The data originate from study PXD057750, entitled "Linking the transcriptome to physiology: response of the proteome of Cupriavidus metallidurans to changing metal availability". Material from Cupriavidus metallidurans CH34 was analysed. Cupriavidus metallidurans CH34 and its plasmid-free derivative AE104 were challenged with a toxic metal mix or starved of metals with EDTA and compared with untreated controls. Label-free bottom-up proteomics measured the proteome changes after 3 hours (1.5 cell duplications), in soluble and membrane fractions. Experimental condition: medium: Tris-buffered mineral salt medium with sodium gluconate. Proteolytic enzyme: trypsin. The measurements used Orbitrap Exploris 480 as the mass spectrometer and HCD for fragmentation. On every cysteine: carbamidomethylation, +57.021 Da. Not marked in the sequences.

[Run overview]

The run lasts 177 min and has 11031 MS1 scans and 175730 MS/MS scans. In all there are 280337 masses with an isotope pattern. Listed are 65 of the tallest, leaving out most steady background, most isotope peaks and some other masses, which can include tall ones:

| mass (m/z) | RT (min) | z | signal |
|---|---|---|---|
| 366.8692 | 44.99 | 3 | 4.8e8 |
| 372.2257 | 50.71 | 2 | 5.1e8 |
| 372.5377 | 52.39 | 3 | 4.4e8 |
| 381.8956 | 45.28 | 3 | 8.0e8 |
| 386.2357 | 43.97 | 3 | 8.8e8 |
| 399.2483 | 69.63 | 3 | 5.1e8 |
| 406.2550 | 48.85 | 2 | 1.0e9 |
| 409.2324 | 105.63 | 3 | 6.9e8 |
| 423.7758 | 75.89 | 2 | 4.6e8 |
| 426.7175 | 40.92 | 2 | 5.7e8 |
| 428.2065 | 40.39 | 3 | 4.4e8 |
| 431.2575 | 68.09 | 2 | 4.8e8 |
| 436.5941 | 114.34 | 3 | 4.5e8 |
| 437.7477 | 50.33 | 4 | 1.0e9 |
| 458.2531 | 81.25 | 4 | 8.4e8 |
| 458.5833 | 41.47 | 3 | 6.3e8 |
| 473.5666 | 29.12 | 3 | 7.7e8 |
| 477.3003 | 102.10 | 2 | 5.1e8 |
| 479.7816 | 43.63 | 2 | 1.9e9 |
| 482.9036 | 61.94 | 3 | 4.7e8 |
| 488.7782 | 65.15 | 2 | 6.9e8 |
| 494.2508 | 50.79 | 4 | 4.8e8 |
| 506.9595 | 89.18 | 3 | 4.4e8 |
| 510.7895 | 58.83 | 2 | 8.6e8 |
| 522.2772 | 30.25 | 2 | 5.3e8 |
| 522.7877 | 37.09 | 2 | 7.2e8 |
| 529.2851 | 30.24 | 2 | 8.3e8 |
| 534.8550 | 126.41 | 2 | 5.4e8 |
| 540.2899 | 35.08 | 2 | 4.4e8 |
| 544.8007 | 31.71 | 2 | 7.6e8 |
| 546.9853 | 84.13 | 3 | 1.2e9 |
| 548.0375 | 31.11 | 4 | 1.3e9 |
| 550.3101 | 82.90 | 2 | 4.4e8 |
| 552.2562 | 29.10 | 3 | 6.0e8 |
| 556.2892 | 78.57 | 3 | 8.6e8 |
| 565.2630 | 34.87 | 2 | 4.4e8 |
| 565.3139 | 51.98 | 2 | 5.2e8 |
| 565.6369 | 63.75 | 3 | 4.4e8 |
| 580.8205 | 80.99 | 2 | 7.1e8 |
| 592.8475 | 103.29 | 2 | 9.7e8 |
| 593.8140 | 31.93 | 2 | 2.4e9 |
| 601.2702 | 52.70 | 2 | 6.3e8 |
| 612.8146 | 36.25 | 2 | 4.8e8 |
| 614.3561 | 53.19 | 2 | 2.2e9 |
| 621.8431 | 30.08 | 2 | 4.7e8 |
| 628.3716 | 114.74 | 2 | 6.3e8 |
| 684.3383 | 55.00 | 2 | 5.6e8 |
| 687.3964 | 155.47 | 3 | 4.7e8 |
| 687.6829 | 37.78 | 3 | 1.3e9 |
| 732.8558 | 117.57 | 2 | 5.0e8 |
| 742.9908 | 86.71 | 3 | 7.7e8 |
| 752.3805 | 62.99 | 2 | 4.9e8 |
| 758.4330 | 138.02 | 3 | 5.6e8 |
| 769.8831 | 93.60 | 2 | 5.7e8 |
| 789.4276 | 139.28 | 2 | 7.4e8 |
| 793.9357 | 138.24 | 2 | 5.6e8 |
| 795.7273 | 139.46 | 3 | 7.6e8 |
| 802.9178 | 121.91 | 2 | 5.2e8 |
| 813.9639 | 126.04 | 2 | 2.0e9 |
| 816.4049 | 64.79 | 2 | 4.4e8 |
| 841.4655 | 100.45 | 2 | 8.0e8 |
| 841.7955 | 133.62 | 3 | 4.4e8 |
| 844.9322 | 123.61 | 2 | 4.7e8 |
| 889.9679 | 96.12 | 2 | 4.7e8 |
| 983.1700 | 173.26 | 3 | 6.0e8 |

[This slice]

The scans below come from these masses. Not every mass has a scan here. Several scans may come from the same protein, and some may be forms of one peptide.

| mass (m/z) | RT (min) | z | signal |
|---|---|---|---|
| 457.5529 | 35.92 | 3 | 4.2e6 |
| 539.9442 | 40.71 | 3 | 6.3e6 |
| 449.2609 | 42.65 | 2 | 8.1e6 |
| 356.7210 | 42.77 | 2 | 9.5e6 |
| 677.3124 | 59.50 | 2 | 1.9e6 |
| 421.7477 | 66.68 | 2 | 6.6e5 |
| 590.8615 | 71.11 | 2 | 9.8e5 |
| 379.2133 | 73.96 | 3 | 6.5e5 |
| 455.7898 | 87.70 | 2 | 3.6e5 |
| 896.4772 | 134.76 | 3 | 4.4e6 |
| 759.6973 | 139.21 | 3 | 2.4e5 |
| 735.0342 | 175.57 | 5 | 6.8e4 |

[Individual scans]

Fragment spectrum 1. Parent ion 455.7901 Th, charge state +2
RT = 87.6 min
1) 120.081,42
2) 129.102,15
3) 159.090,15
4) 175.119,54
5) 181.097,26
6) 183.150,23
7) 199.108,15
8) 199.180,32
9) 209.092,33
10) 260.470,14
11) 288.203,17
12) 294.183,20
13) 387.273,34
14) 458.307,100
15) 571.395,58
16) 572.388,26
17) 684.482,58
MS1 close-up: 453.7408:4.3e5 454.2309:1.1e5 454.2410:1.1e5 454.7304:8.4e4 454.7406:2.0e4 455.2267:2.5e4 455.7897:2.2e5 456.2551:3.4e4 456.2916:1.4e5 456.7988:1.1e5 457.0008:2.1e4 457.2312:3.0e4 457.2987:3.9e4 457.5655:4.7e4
Explained peaks:
175.119 → y1
288.203 → y2
387.273 → y3
458.307 → y4
571.395 → y5
684.482 → y6
209.092 → b2-H2O
199.108 → a2
Call: EPILAVLR (99%)
Source protein: DUF938 domain-containing protein (Rmet_3827, Q1LGM9)

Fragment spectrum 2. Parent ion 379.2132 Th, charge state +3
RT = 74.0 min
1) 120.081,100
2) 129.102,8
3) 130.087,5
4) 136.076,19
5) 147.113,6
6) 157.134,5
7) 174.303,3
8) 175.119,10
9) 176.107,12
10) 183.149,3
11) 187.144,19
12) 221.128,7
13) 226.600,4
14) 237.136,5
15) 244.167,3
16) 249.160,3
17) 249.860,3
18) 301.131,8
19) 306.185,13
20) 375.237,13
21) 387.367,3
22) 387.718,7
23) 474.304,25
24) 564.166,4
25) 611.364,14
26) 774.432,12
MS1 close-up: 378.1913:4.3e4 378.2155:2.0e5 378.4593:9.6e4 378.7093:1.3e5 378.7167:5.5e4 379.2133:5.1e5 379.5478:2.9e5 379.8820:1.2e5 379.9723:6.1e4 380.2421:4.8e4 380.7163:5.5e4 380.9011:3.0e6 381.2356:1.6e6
Explained peaks:
175.119 → y1
375.237 → y3
474.304 → y4
611.364 → y5
306.185 → y5(2+)
774.432 → y6
387.718 → y6(2+)
221.128 → a2
237.136 → internal HV
301.131 → internal YH
120.081 → imm(F)
136.076 → imm(Y)
Call: FTLYHVLSR (99%)
Source protein: Subunit of the phenylacetyl-CoA oxygenase/reductase (paaJ, Q1LHY1)

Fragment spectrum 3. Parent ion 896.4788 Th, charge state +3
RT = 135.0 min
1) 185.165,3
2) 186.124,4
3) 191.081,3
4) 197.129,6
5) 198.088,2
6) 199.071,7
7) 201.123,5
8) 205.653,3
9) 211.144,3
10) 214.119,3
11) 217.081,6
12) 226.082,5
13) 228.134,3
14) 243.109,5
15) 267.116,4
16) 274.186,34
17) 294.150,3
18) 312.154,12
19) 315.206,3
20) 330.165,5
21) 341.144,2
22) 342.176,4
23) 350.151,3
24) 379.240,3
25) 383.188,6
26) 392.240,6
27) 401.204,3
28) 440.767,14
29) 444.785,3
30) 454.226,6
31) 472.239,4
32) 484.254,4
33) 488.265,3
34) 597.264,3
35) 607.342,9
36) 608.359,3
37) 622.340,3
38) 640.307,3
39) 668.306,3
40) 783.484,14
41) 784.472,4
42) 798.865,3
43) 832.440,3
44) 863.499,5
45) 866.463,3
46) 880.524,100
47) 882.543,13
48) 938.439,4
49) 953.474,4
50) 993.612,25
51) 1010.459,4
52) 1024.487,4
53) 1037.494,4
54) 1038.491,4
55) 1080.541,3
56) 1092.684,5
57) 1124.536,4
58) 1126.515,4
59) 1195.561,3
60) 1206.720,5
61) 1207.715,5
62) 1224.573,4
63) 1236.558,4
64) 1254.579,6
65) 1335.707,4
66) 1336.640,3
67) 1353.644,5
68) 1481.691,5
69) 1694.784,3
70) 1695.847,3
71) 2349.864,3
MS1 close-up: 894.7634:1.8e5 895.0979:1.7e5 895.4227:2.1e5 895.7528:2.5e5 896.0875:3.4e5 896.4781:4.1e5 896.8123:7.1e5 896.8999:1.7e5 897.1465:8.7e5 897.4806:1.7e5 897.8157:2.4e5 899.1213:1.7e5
Explained peaks:
274.186 → y2
783.484 → y7
392.240 → y7(2+)
880.524 → y8
440.767 → y8(2+)
993.612 → y9
1092.684 → y10
1206.720 → y11
217.081 → b2
330.165 → b3
401.204 → b4
472.239 → b5
1126.515 → b10
1254.579 → b11
1353.644 → b12
1481.691 → b13
863.499 → y8-NH3
199.071 → b2-H2O
312.154 → b3-H2O
383.188 → b4-H2O
454.226 → b5-H2O
640.307 → b6-H2O
1236.558 → b11-H2O
186.124 → internal NV-CO
201.123 → internal SI
211.144 → internal LP
214.119 → internal NV
228.134 → internal QV
243.109 → internal QN
342.176 → internal VQN
607.342 → internal PPLAID
1207.715 → y11 M+1
Call: ESIAAWTEHTQVQNVLPPLAIDVR (99%)
Source protein: DUF938 domain-containing protein (Rmet_3827, Q1LGM9)

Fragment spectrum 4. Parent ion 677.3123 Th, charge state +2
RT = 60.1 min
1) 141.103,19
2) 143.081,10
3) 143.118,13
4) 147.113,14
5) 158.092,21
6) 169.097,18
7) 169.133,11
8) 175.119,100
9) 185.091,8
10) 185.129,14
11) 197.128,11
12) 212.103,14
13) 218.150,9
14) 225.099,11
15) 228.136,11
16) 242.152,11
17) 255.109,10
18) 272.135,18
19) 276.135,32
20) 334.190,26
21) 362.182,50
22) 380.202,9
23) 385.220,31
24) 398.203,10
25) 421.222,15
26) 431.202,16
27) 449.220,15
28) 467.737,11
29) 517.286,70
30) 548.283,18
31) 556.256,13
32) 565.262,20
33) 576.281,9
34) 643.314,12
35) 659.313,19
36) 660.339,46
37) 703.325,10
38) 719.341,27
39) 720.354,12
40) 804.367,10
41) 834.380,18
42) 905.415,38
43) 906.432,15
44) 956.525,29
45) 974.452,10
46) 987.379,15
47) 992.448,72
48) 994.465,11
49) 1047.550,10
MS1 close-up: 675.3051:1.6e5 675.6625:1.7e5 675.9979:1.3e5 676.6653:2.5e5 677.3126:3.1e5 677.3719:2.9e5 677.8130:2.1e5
Explained peaks:
175.119 → y1
517.286 → y4
719.341 → y6
834.380 → y7
905.415 → y8
992.448 → y9
565.262 → y10(2+)
362.182 → b3
449.220 → b4
158.092 → y1-NH3
974.452 → y9-H2O
556.256 → y10-H2O(2+)
431.202 → b4-H2O
197.128 → a2
334.190 → a3
421.222 → a4
225.099 → internal HS
Call: [Gln->pyro-Glu]-QLHSADSDWGVR (99%)
Source protein: DUF938 domain-containing protein (Rmet_3827, Q1LGM9)

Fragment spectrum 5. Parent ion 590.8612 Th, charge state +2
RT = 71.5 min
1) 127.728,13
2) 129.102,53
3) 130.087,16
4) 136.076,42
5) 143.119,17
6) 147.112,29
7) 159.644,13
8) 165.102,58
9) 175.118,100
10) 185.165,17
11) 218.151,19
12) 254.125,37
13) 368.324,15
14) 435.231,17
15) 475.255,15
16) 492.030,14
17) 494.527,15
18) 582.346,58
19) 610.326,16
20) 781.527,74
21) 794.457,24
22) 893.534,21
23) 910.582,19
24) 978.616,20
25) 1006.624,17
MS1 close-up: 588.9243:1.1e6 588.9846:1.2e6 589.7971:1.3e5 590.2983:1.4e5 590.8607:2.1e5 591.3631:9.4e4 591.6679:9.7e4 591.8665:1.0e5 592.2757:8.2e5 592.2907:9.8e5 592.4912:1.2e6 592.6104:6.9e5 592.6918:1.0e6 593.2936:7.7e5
Explained peaks:
175.118 → y1
781.527 → y7
910.582 → y8
610.326 → b5
794.457 → b7
893.534 → b8
1006.624 → b9
254.125 → b2-NH3
978.616 → a9
582.346 → parent-NH3(2+)
Call: NREPILAVLR (95%)
Source protein: DUF938 domain-containing protein (Rmet_3827, Q1LGM9)

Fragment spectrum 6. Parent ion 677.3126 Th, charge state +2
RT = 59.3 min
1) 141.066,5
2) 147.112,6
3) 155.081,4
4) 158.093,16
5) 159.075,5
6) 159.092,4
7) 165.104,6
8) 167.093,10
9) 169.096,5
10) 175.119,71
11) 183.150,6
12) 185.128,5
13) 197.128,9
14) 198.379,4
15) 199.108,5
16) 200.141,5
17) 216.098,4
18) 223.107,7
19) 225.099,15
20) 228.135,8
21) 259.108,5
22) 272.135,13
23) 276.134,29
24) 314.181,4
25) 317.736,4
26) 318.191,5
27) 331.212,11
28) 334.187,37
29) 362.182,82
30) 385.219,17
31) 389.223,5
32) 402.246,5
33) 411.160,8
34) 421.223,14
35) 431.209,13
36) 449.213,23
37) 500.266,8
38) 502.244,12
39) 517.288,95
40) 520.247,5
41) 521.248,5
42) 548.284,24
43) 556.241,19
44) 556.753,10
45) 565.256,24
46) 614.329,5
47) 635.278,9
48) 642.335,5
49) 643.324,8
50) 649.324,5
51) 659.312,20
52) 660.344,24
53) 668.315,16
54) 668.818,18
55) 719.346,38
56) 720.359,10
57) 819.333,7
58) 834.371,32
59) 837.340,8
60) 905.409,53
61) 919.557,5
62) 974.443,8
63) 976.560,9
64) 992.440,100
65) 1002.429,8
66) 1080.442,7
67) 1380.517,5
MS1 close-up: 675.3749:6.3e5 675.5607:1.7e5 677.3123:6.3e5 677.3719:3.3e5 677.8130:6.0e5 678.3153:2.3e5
The same precursor as scan 4. Shared peaks include scan 4's b4, y1, y4, y6, y7, y8, y9 and y10(2+).
Explained peaks:
175.119 → y1
331.212 → y3
517.288 → y4
719.346 → y6
834.371 → y7
905.409 → y8
992.440 → y9
565.256 → y10(2+)
362.182 → b3
449.213 → b4
520.247 → b5
635.278 → b6
837.340 → b8
1080.442 → b10
158.093 → y1-NH3
314.181 → y3-NH3
500.266 → y4-NH3
974.443 → y9-H2O
556.241 → y10-H2O(2+)
431.209 → b4-H2O
502.244 → b5-H2O
819.333 → b8-H2O
197.128 → a2
334.187 → a3
668.315 → parent-H2O(2+)
141.066 → internal SA-H2O
159.075 → internal SA
225.099 → internal HS
411.160 → internal HSAD
159.092 → imm(W)
668.818 → parent-H2O(2+) M+1
Call: [Gln->pyro-Glu]-QLHSADSDWGVR (99%)
Source protein: DUF938 domain-containing protein (Rmet_3827, Q1LGM9)

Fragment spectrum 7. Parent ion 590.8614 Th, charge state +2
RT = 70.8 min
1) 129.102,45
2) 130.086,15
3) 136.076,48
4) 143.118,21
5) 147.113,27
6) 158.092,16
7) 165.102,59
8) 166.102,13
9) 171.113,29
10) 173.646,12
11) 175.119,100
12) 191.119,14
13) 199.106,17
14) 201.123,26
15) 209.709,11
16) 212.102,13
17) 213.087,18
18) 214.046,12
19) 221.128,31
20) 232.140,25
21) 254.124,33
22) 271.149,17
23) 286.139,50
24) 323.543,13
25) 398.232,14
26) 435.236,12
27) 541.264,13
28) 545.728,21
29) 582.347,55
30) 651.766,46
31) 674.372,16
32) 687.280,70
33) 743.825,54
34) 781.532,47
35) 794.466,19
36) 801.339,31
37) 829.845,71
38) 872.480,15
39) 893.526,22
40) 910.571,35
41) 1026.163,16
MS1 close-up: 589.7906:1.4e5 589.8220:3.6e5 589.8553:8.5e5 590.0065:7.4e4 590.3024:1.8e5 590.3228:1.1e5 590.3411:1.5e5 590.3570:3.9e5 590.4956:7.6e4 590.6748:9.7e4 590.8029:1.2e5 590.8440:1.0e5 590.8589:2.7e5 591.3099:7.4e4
Same precursor as scan 5. Shared peaks include that scan's b7, b8, y1, y7 and y8.
Explained peaks:
175.119 → y1
781.532 → y7
910.571 → y8
271.149 → b2
794.466 → b7
893.526 → b8
158.092 → y1-NH3
254.124 → b2-NH3
582.347 → parent-NH3(2+)
Call: NREPILAVLR (90%)
Source protein: DUF938 domain-containing protein (Rmet_3827, Q1LGM9)

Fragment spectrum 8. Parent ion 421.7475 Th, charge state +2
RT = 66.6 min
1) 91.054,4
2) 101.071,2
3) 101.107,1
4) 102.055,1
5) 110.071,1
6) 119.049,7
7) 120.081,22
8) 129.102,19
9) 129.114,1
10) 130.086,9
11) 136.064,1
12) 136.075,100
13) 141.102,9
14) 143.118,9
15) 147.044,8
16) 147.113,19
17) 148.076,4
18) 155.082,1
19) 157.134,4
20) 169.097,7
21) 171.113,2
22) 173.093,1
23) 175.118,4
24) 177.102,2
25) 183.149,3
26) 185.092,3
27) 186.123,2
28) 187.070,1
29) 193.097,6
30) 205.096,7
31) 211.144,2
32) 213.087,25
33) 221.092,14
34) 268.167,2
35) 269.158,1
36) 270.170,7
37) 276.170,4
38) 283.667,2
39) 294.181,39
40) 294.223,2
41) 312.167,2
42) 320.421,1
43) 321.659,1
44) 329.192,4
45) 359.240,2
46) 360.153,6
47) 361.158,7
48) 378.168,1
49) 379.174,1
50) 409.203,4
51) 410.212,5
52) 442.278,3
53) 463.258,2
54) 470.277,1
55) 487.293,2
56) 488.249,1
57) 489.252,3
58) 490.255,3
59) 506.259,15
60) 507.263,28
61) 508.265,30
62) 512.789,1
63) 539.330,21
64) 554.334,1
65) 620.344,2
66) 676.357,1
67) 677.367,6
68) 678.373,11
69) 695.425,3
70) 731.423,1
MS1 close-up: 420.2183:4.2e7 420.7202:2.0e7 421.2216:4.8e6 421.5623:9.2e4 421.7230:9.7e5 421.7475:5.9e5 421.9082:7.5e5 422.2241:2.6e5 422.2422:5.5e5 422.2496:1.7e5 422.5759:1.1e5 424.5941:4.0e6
Explained peaks:
175.118 → y1
329.192 → y3
442.278 → y4
539.330 → y5
270.170 → y5(2+)
695.425 → y7
205.096 → b2
312.167 → y3-NH3
177.102 → a2
276.170 → a3
120.081 → imm(F)
129.114 → imm(R)
Call: FGVPLGPR (99%)
Source protein: Subunit of the phenylacetyl-CoA oxygenase/reductase (paaJ, Q1LHY1)

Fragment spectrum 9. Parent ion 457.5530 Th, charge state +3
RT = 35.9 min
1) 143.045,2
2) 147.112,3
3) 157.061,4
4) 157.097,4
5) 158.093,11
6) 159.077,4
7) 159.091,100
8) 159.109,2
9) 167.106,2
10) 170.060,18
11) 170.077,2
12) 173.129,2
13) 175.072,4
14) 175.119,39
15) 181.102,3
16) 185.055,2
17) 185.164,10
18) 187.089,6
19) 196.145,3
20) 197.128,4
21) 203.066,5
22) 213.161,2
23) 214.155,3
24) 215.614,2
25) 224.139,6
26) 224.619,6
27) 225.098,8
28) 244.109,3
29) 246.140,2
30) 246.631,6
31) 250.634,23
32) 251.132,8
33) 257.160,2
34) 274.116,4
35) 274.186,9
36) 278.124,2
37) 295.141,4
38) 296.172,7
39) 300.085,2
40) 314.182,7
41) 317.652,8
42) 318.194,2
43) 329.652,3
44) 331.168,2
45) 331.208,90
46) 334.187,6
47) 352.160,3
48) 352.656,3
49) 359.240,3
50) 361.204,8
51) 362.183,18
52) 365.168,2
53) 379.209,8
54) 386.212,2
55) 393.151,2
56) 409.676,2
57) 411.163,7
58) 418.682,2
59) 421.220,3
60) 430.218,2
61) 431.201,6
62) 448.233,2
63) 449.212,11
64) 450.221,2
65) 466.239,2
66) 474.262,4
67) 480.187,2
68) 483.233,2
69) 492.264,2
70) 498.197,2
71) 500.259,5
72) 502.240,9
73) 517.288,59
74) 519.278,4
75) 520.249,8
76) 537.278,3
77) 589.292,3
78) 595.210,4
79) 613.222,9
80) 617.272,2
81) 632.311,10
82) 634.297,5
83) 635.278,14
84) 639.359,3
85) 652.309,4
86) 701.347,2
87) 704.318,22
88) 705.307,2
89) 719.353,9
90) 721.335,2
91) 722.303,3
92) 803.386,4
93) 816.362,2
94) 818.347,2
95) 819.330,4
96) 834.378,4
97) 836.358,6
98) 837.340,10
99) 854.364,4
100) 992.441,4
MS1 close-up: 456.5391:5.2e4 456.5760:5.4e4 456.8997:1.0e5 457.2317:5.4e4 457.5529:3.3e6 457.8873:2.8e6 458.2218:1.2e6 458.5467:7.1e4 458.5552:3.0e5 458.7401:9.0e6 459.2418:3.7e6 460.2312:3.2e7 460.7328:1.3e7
Against scan 6, this peptide measures about 17.03 Da heavier. Shared peaks include scan 6's y1, y3, y4, y6, y7 and y9. Moved by the same mass: scan 6's b3 to 379.209, b4 to 466.239, b5 to 537.278, b6 to 652.309, b8 to 854.364.
Explained peaks:
175.119 → y1
274.186 → y2
331.208 → y3
517.288 → y4
632.311 → y5
719.353 → y6
834.378 → y7
992.441 → y9
379.209 → b3
466.239 → b4
537.278 → b5
652.309 → b6
854.364 → b8
158.093 → y1-NH3
257.160 → y2-NH3
314.182 → y3-NH3
500.259 → y4-NH3
250.634 → y4-NH3(2+)
816.362 → y7-H2O
224.139 → b2-H2O
362.183 → b3-NH3
181.102 → b3-H2O(2+)
448.233 → b4-H2O
449.212 → b4-NH3
224.619 → b4-H2O(2+)
520.249 → b5-NH3
634.297 → b6-H2O
635.278 → b6-NH3
317.652 → b6-H2O(2+)
721.335 → b7-H2O
722.303 → b7-NH3
836.358 → b8-H2O
837.340 → b8-NH3
418.682 → b8-H2O(2+)
214.155 → a2
157.097 → internal GV
159.077 → internal SA
175.072 → internal DS-CO
185.055 → internal DS-H2O
203.066 → internal DS
225.098 → internal HS
244.109 → internal WG
411.163 → internal HSAD
159.091 → imm(W)
Call: QLHSADSDWGVR (99%)
Source protein: DUF938 domain-containing protein (Rmet_3827, Q1LGM9)

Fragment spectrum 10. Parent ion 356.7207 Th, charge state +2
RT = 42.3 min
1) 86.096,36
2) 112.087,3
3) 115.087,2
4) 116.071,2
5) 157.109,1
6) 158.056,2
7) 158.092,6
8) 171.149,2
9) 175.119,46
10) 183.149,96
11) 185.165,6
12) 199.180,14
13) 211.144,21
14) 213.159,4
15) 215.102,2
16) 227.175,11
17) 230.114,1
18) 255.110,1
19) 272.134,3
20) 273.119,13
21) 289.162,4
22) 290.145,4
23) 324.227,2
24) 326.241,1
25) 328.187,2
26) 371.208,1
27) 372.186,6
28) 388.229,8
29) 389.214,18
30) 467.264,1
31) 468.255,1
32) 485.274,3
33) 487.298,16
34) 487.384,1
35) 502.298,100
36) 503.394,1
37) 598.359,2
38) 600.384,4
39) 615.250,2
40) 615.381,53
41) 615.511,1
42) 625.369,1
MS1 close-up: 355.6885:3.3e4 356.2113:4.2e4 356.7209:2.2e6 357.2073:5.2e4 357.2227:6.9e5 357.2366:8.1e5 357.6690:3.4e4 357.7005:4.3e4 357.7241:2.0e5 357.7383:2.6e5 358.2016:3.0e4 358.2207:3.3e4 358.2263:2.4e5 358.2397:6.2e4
Explained peaks:
389.214 → y4
502.298 → y5
211.144 → b2
324.227 → b3
372.186 → y4-NH3
485.274 → y5-NH3
183.149 → a2
86.096 → imm(L/I)
Call: LPLGNAK (45%); PLLGNAK (5%)
Source protein: Subunit of the phenylacetyl-CoA oxygenase/reductase (paaJ, Q1LHY1), if the peptide is right
Looks chimeric with: LLVVGGR [z=2] - y1 175.119, b2 227.175, y3 289.162, b3 326.241, y4 388.229, y5 487.298, y6 600.384

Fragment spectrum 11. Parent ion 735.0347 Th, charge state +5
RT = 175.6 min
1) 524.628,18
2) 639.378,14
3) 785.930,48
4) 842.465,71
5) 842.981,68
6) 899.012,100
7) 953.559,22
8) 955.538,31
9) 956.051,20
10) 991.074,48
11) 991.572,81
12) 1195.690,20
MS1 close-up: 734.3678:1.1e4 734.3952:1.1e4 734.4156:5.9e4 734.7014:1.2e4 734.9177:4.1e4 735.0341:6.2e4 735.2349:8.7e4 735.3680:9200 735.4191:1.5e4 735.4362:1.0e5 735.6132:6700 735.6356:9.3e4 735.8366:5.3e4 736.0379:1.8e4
Explained peaks:
953.559 → y9
785.930 → b14(2+)
842.465 → b15(2+)
899.012 → b16(2+)
991.074 → b18(2+)
991.572 → b18(2+) M+1
Call: TASAPTRRSPFVLWIIIAIVAAAAGALVAHFALAPK (60%)
Source protein: Thioredoxin-like protein (Rmet_3062, Q1LIU2), if the peptide is right

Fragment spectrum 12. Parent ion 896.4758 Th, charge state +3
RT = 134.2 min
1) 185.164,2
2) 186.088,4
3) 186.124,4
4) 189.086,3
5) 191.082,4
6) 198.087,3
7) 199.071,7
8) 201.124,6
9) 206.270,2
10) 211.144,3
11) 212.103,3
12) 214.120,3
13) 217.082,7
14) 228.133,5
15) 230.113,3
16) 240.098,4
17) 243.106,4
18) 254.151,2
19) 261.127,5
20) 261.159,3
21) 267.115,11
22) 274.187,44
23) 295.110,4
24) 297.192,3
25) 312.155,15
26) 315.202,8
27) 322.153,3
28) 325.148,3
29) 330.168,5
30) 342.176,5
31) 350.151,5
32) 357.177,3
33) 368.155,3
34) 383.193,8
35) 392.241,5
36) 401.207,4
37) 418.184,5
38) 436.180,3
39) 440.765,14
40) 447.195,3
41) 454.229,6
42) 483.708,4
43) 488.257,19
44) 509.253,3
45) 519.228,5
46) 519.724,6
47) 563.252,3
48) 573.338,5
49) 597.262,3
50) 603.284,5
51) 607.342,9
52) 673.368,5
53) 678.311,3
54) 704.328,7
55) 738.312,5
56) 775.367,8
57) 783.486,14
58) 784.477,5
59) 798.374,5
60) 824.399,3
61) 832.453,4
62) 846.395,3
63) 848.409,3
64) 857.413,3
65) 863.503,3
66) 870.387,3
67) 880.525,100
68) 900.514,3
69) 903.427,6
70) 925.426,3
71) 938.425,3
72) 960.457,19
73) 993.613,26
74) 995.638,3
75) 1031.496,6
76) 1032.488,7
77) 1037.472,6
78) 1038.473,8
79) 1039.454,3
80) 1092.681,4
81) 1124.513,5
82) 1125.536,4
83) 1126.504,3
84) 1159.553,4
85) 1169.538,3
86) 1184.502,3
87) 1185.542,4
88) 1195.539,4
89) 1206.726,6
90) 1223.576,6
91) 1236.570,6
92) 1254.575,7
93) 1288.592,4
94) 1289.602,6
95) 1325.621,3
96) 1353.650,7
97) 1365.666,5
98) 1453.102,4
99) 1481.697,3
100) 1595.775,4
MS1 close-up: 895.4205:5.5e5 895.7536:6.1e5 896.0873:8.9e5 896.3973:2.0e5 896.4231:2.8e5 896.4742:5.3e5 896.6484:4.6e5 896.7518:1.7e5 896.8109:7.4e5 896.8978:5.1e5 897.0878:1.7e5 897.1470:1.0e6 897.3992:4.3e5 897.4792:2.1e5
The same precursor as scan 3. Recurring here: scan 3's y2, y7, y7(2+), y8, y8(2+), y9, y10 and y11.
Explained peaks:
274.187 → y2
573.338 → y5
783.486 → y7
392.241 → y7(2+)
880.525 → y8
440.765 → y8(2+)
993.613 → y9
1092.681 → y10
1206.726 → y11
900.514 → y16(2+)
217.082 → b2
330.168 → b3
401.207 → b4
1126.504 → b10
1254.575 → b11
1353.650 → b12
1481.697 → b13
1595.775 → b14
798.374 → b14(2+)
863.503 → y8-NH3
199.071 → b2-H2O
312.155 → b3-H2O
383.193 → b4-H2O
454.229 → b5-H2O
870.387 → b8-H2O
1236.570 → b11-H2O
189.086 → a2
186.124 → internal NV-CO
201.124 → internal SI
211.144 → internal LP
212.103 → internal TQ-H2O
214.120 → internal NV
228.133 → internal QV
230.113 → internal TQ
342.176 → internal VQN
368.155 → internal TEH
Call: ESIAAWTEHTQVQNVLPPLAIDVR (99%)
Source protein: DUF938 domain-containing protein (Rmet_3827, Q1LGM9)

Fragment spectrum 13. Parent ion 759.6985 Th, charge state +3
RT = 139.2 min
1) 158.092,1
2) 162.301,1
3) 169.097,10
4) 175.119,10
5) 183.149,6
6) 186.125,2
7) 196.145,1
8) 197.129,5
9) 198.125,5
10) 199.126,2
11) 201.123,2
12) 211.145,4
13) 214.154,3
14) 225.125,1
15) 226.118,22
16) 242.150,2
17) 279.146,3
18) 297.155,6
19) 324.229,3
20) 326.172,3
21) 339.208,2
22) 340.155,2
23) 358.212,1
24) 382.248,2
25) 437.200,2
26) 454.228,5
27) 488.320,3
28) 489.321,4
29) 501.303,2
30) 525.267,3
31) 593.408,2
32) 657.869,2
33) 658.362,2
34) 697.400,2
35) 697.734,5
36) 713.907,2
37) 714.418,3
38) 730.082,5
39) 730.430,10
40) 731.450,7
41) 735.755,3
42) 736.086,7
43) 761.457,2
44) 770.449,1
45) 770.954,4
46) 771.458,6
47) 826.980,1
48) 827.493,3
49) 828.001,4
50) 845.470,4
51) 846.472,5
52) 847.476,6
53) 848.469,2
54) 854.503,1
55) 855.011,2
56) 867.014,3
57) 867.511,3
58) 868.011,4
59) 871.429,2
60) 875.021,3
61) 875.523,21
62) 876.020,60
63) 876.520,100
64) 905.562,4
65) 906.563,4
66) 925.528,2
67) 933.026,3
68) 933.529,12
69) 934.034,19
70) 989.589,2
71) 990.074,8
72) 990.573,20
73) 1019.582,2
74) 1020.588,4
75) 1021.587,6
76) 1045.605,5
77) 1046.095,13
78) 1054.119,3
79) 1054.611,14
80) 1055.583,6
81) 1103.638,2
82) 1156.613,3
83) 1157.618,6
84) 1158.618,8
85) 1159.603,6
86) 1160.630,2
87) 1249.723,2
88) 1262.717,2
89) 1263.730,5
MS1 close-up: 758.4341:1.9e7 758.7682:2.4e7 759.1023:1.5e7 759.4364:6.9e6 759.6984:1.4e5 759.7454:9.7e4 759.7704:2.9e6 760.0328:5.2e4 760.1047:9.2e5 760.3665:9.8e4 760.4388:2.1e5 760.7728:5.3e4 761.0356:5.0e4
Explained peaks: -
Call: none found
Some peaks fit a peptide that may have been co-isolated: APQIDPILLRPVDDLELTVR [z=3] - b2 169.097, y1 175.119, b3 297.155, y4 488.320, b5 525.267, y7 845.470, y10 1156.613

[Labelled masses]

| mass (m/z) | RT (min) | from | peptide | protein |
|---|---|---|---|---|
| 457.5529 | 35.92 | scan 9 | QLHSADSDWGVR | DUF938 domain-containing protein (Q1LGM9) |
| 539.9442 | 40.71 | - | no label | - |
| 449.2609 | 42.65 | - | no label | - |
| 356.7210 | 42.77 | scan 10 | LPLGNAK (only a guess) | paaJ, if the peptide is right |
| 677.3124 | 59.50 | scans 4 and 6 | [Gln->pyro-Glu]-QLHSADSDWGVR | DUF938 domain-containing protein (Q1LGM9) |
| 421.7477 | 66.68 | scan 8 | FGVPLGPR | paaJ |
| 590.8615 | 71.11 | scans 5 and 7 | NREPILAVLR | DUF938 domain-containing protein (Q1LGM9) |
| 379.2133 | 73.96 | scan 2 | FTLYHVLSR | paaJ |
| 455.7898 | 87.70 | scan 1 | EPILAVLR | DUF938 domain-containing protein (Q1LGM9) |
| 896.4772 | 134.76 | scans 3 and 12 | ESIAAWTEHTQVQNVLPPLAIDVR | DUF938 domain-containing protein (Q1LGM9) |
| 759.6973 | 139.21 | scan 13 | no label | - |
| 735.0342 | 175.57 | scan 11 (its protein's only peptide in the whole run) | TASAPTRRSPFVLWIIIAIVAAAAGALVAHFALAPK (uncertain) | Thioredoxin-like protein (Q1LIU2), if the peptide is right (rests on one peptide) |

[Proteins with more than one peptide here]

- Scans 1, 3, 4, 5, 6, 7, 9 and 12: 4 peptides of DUF938 domain-containing protein (Rmet_3827, Q1LGM9). These scans cover residues 17-26, 69-92 and 158-169 of its 204 residues.
- Scans 2 and 8: 2 peptides of Subunit of the phenylacetyl-CoA oxygenase/reductase (paaJ, Q1LHY1). These scans cover residues 177-185 and 249-256 of its 361 residues. Scan 10 may belong here too.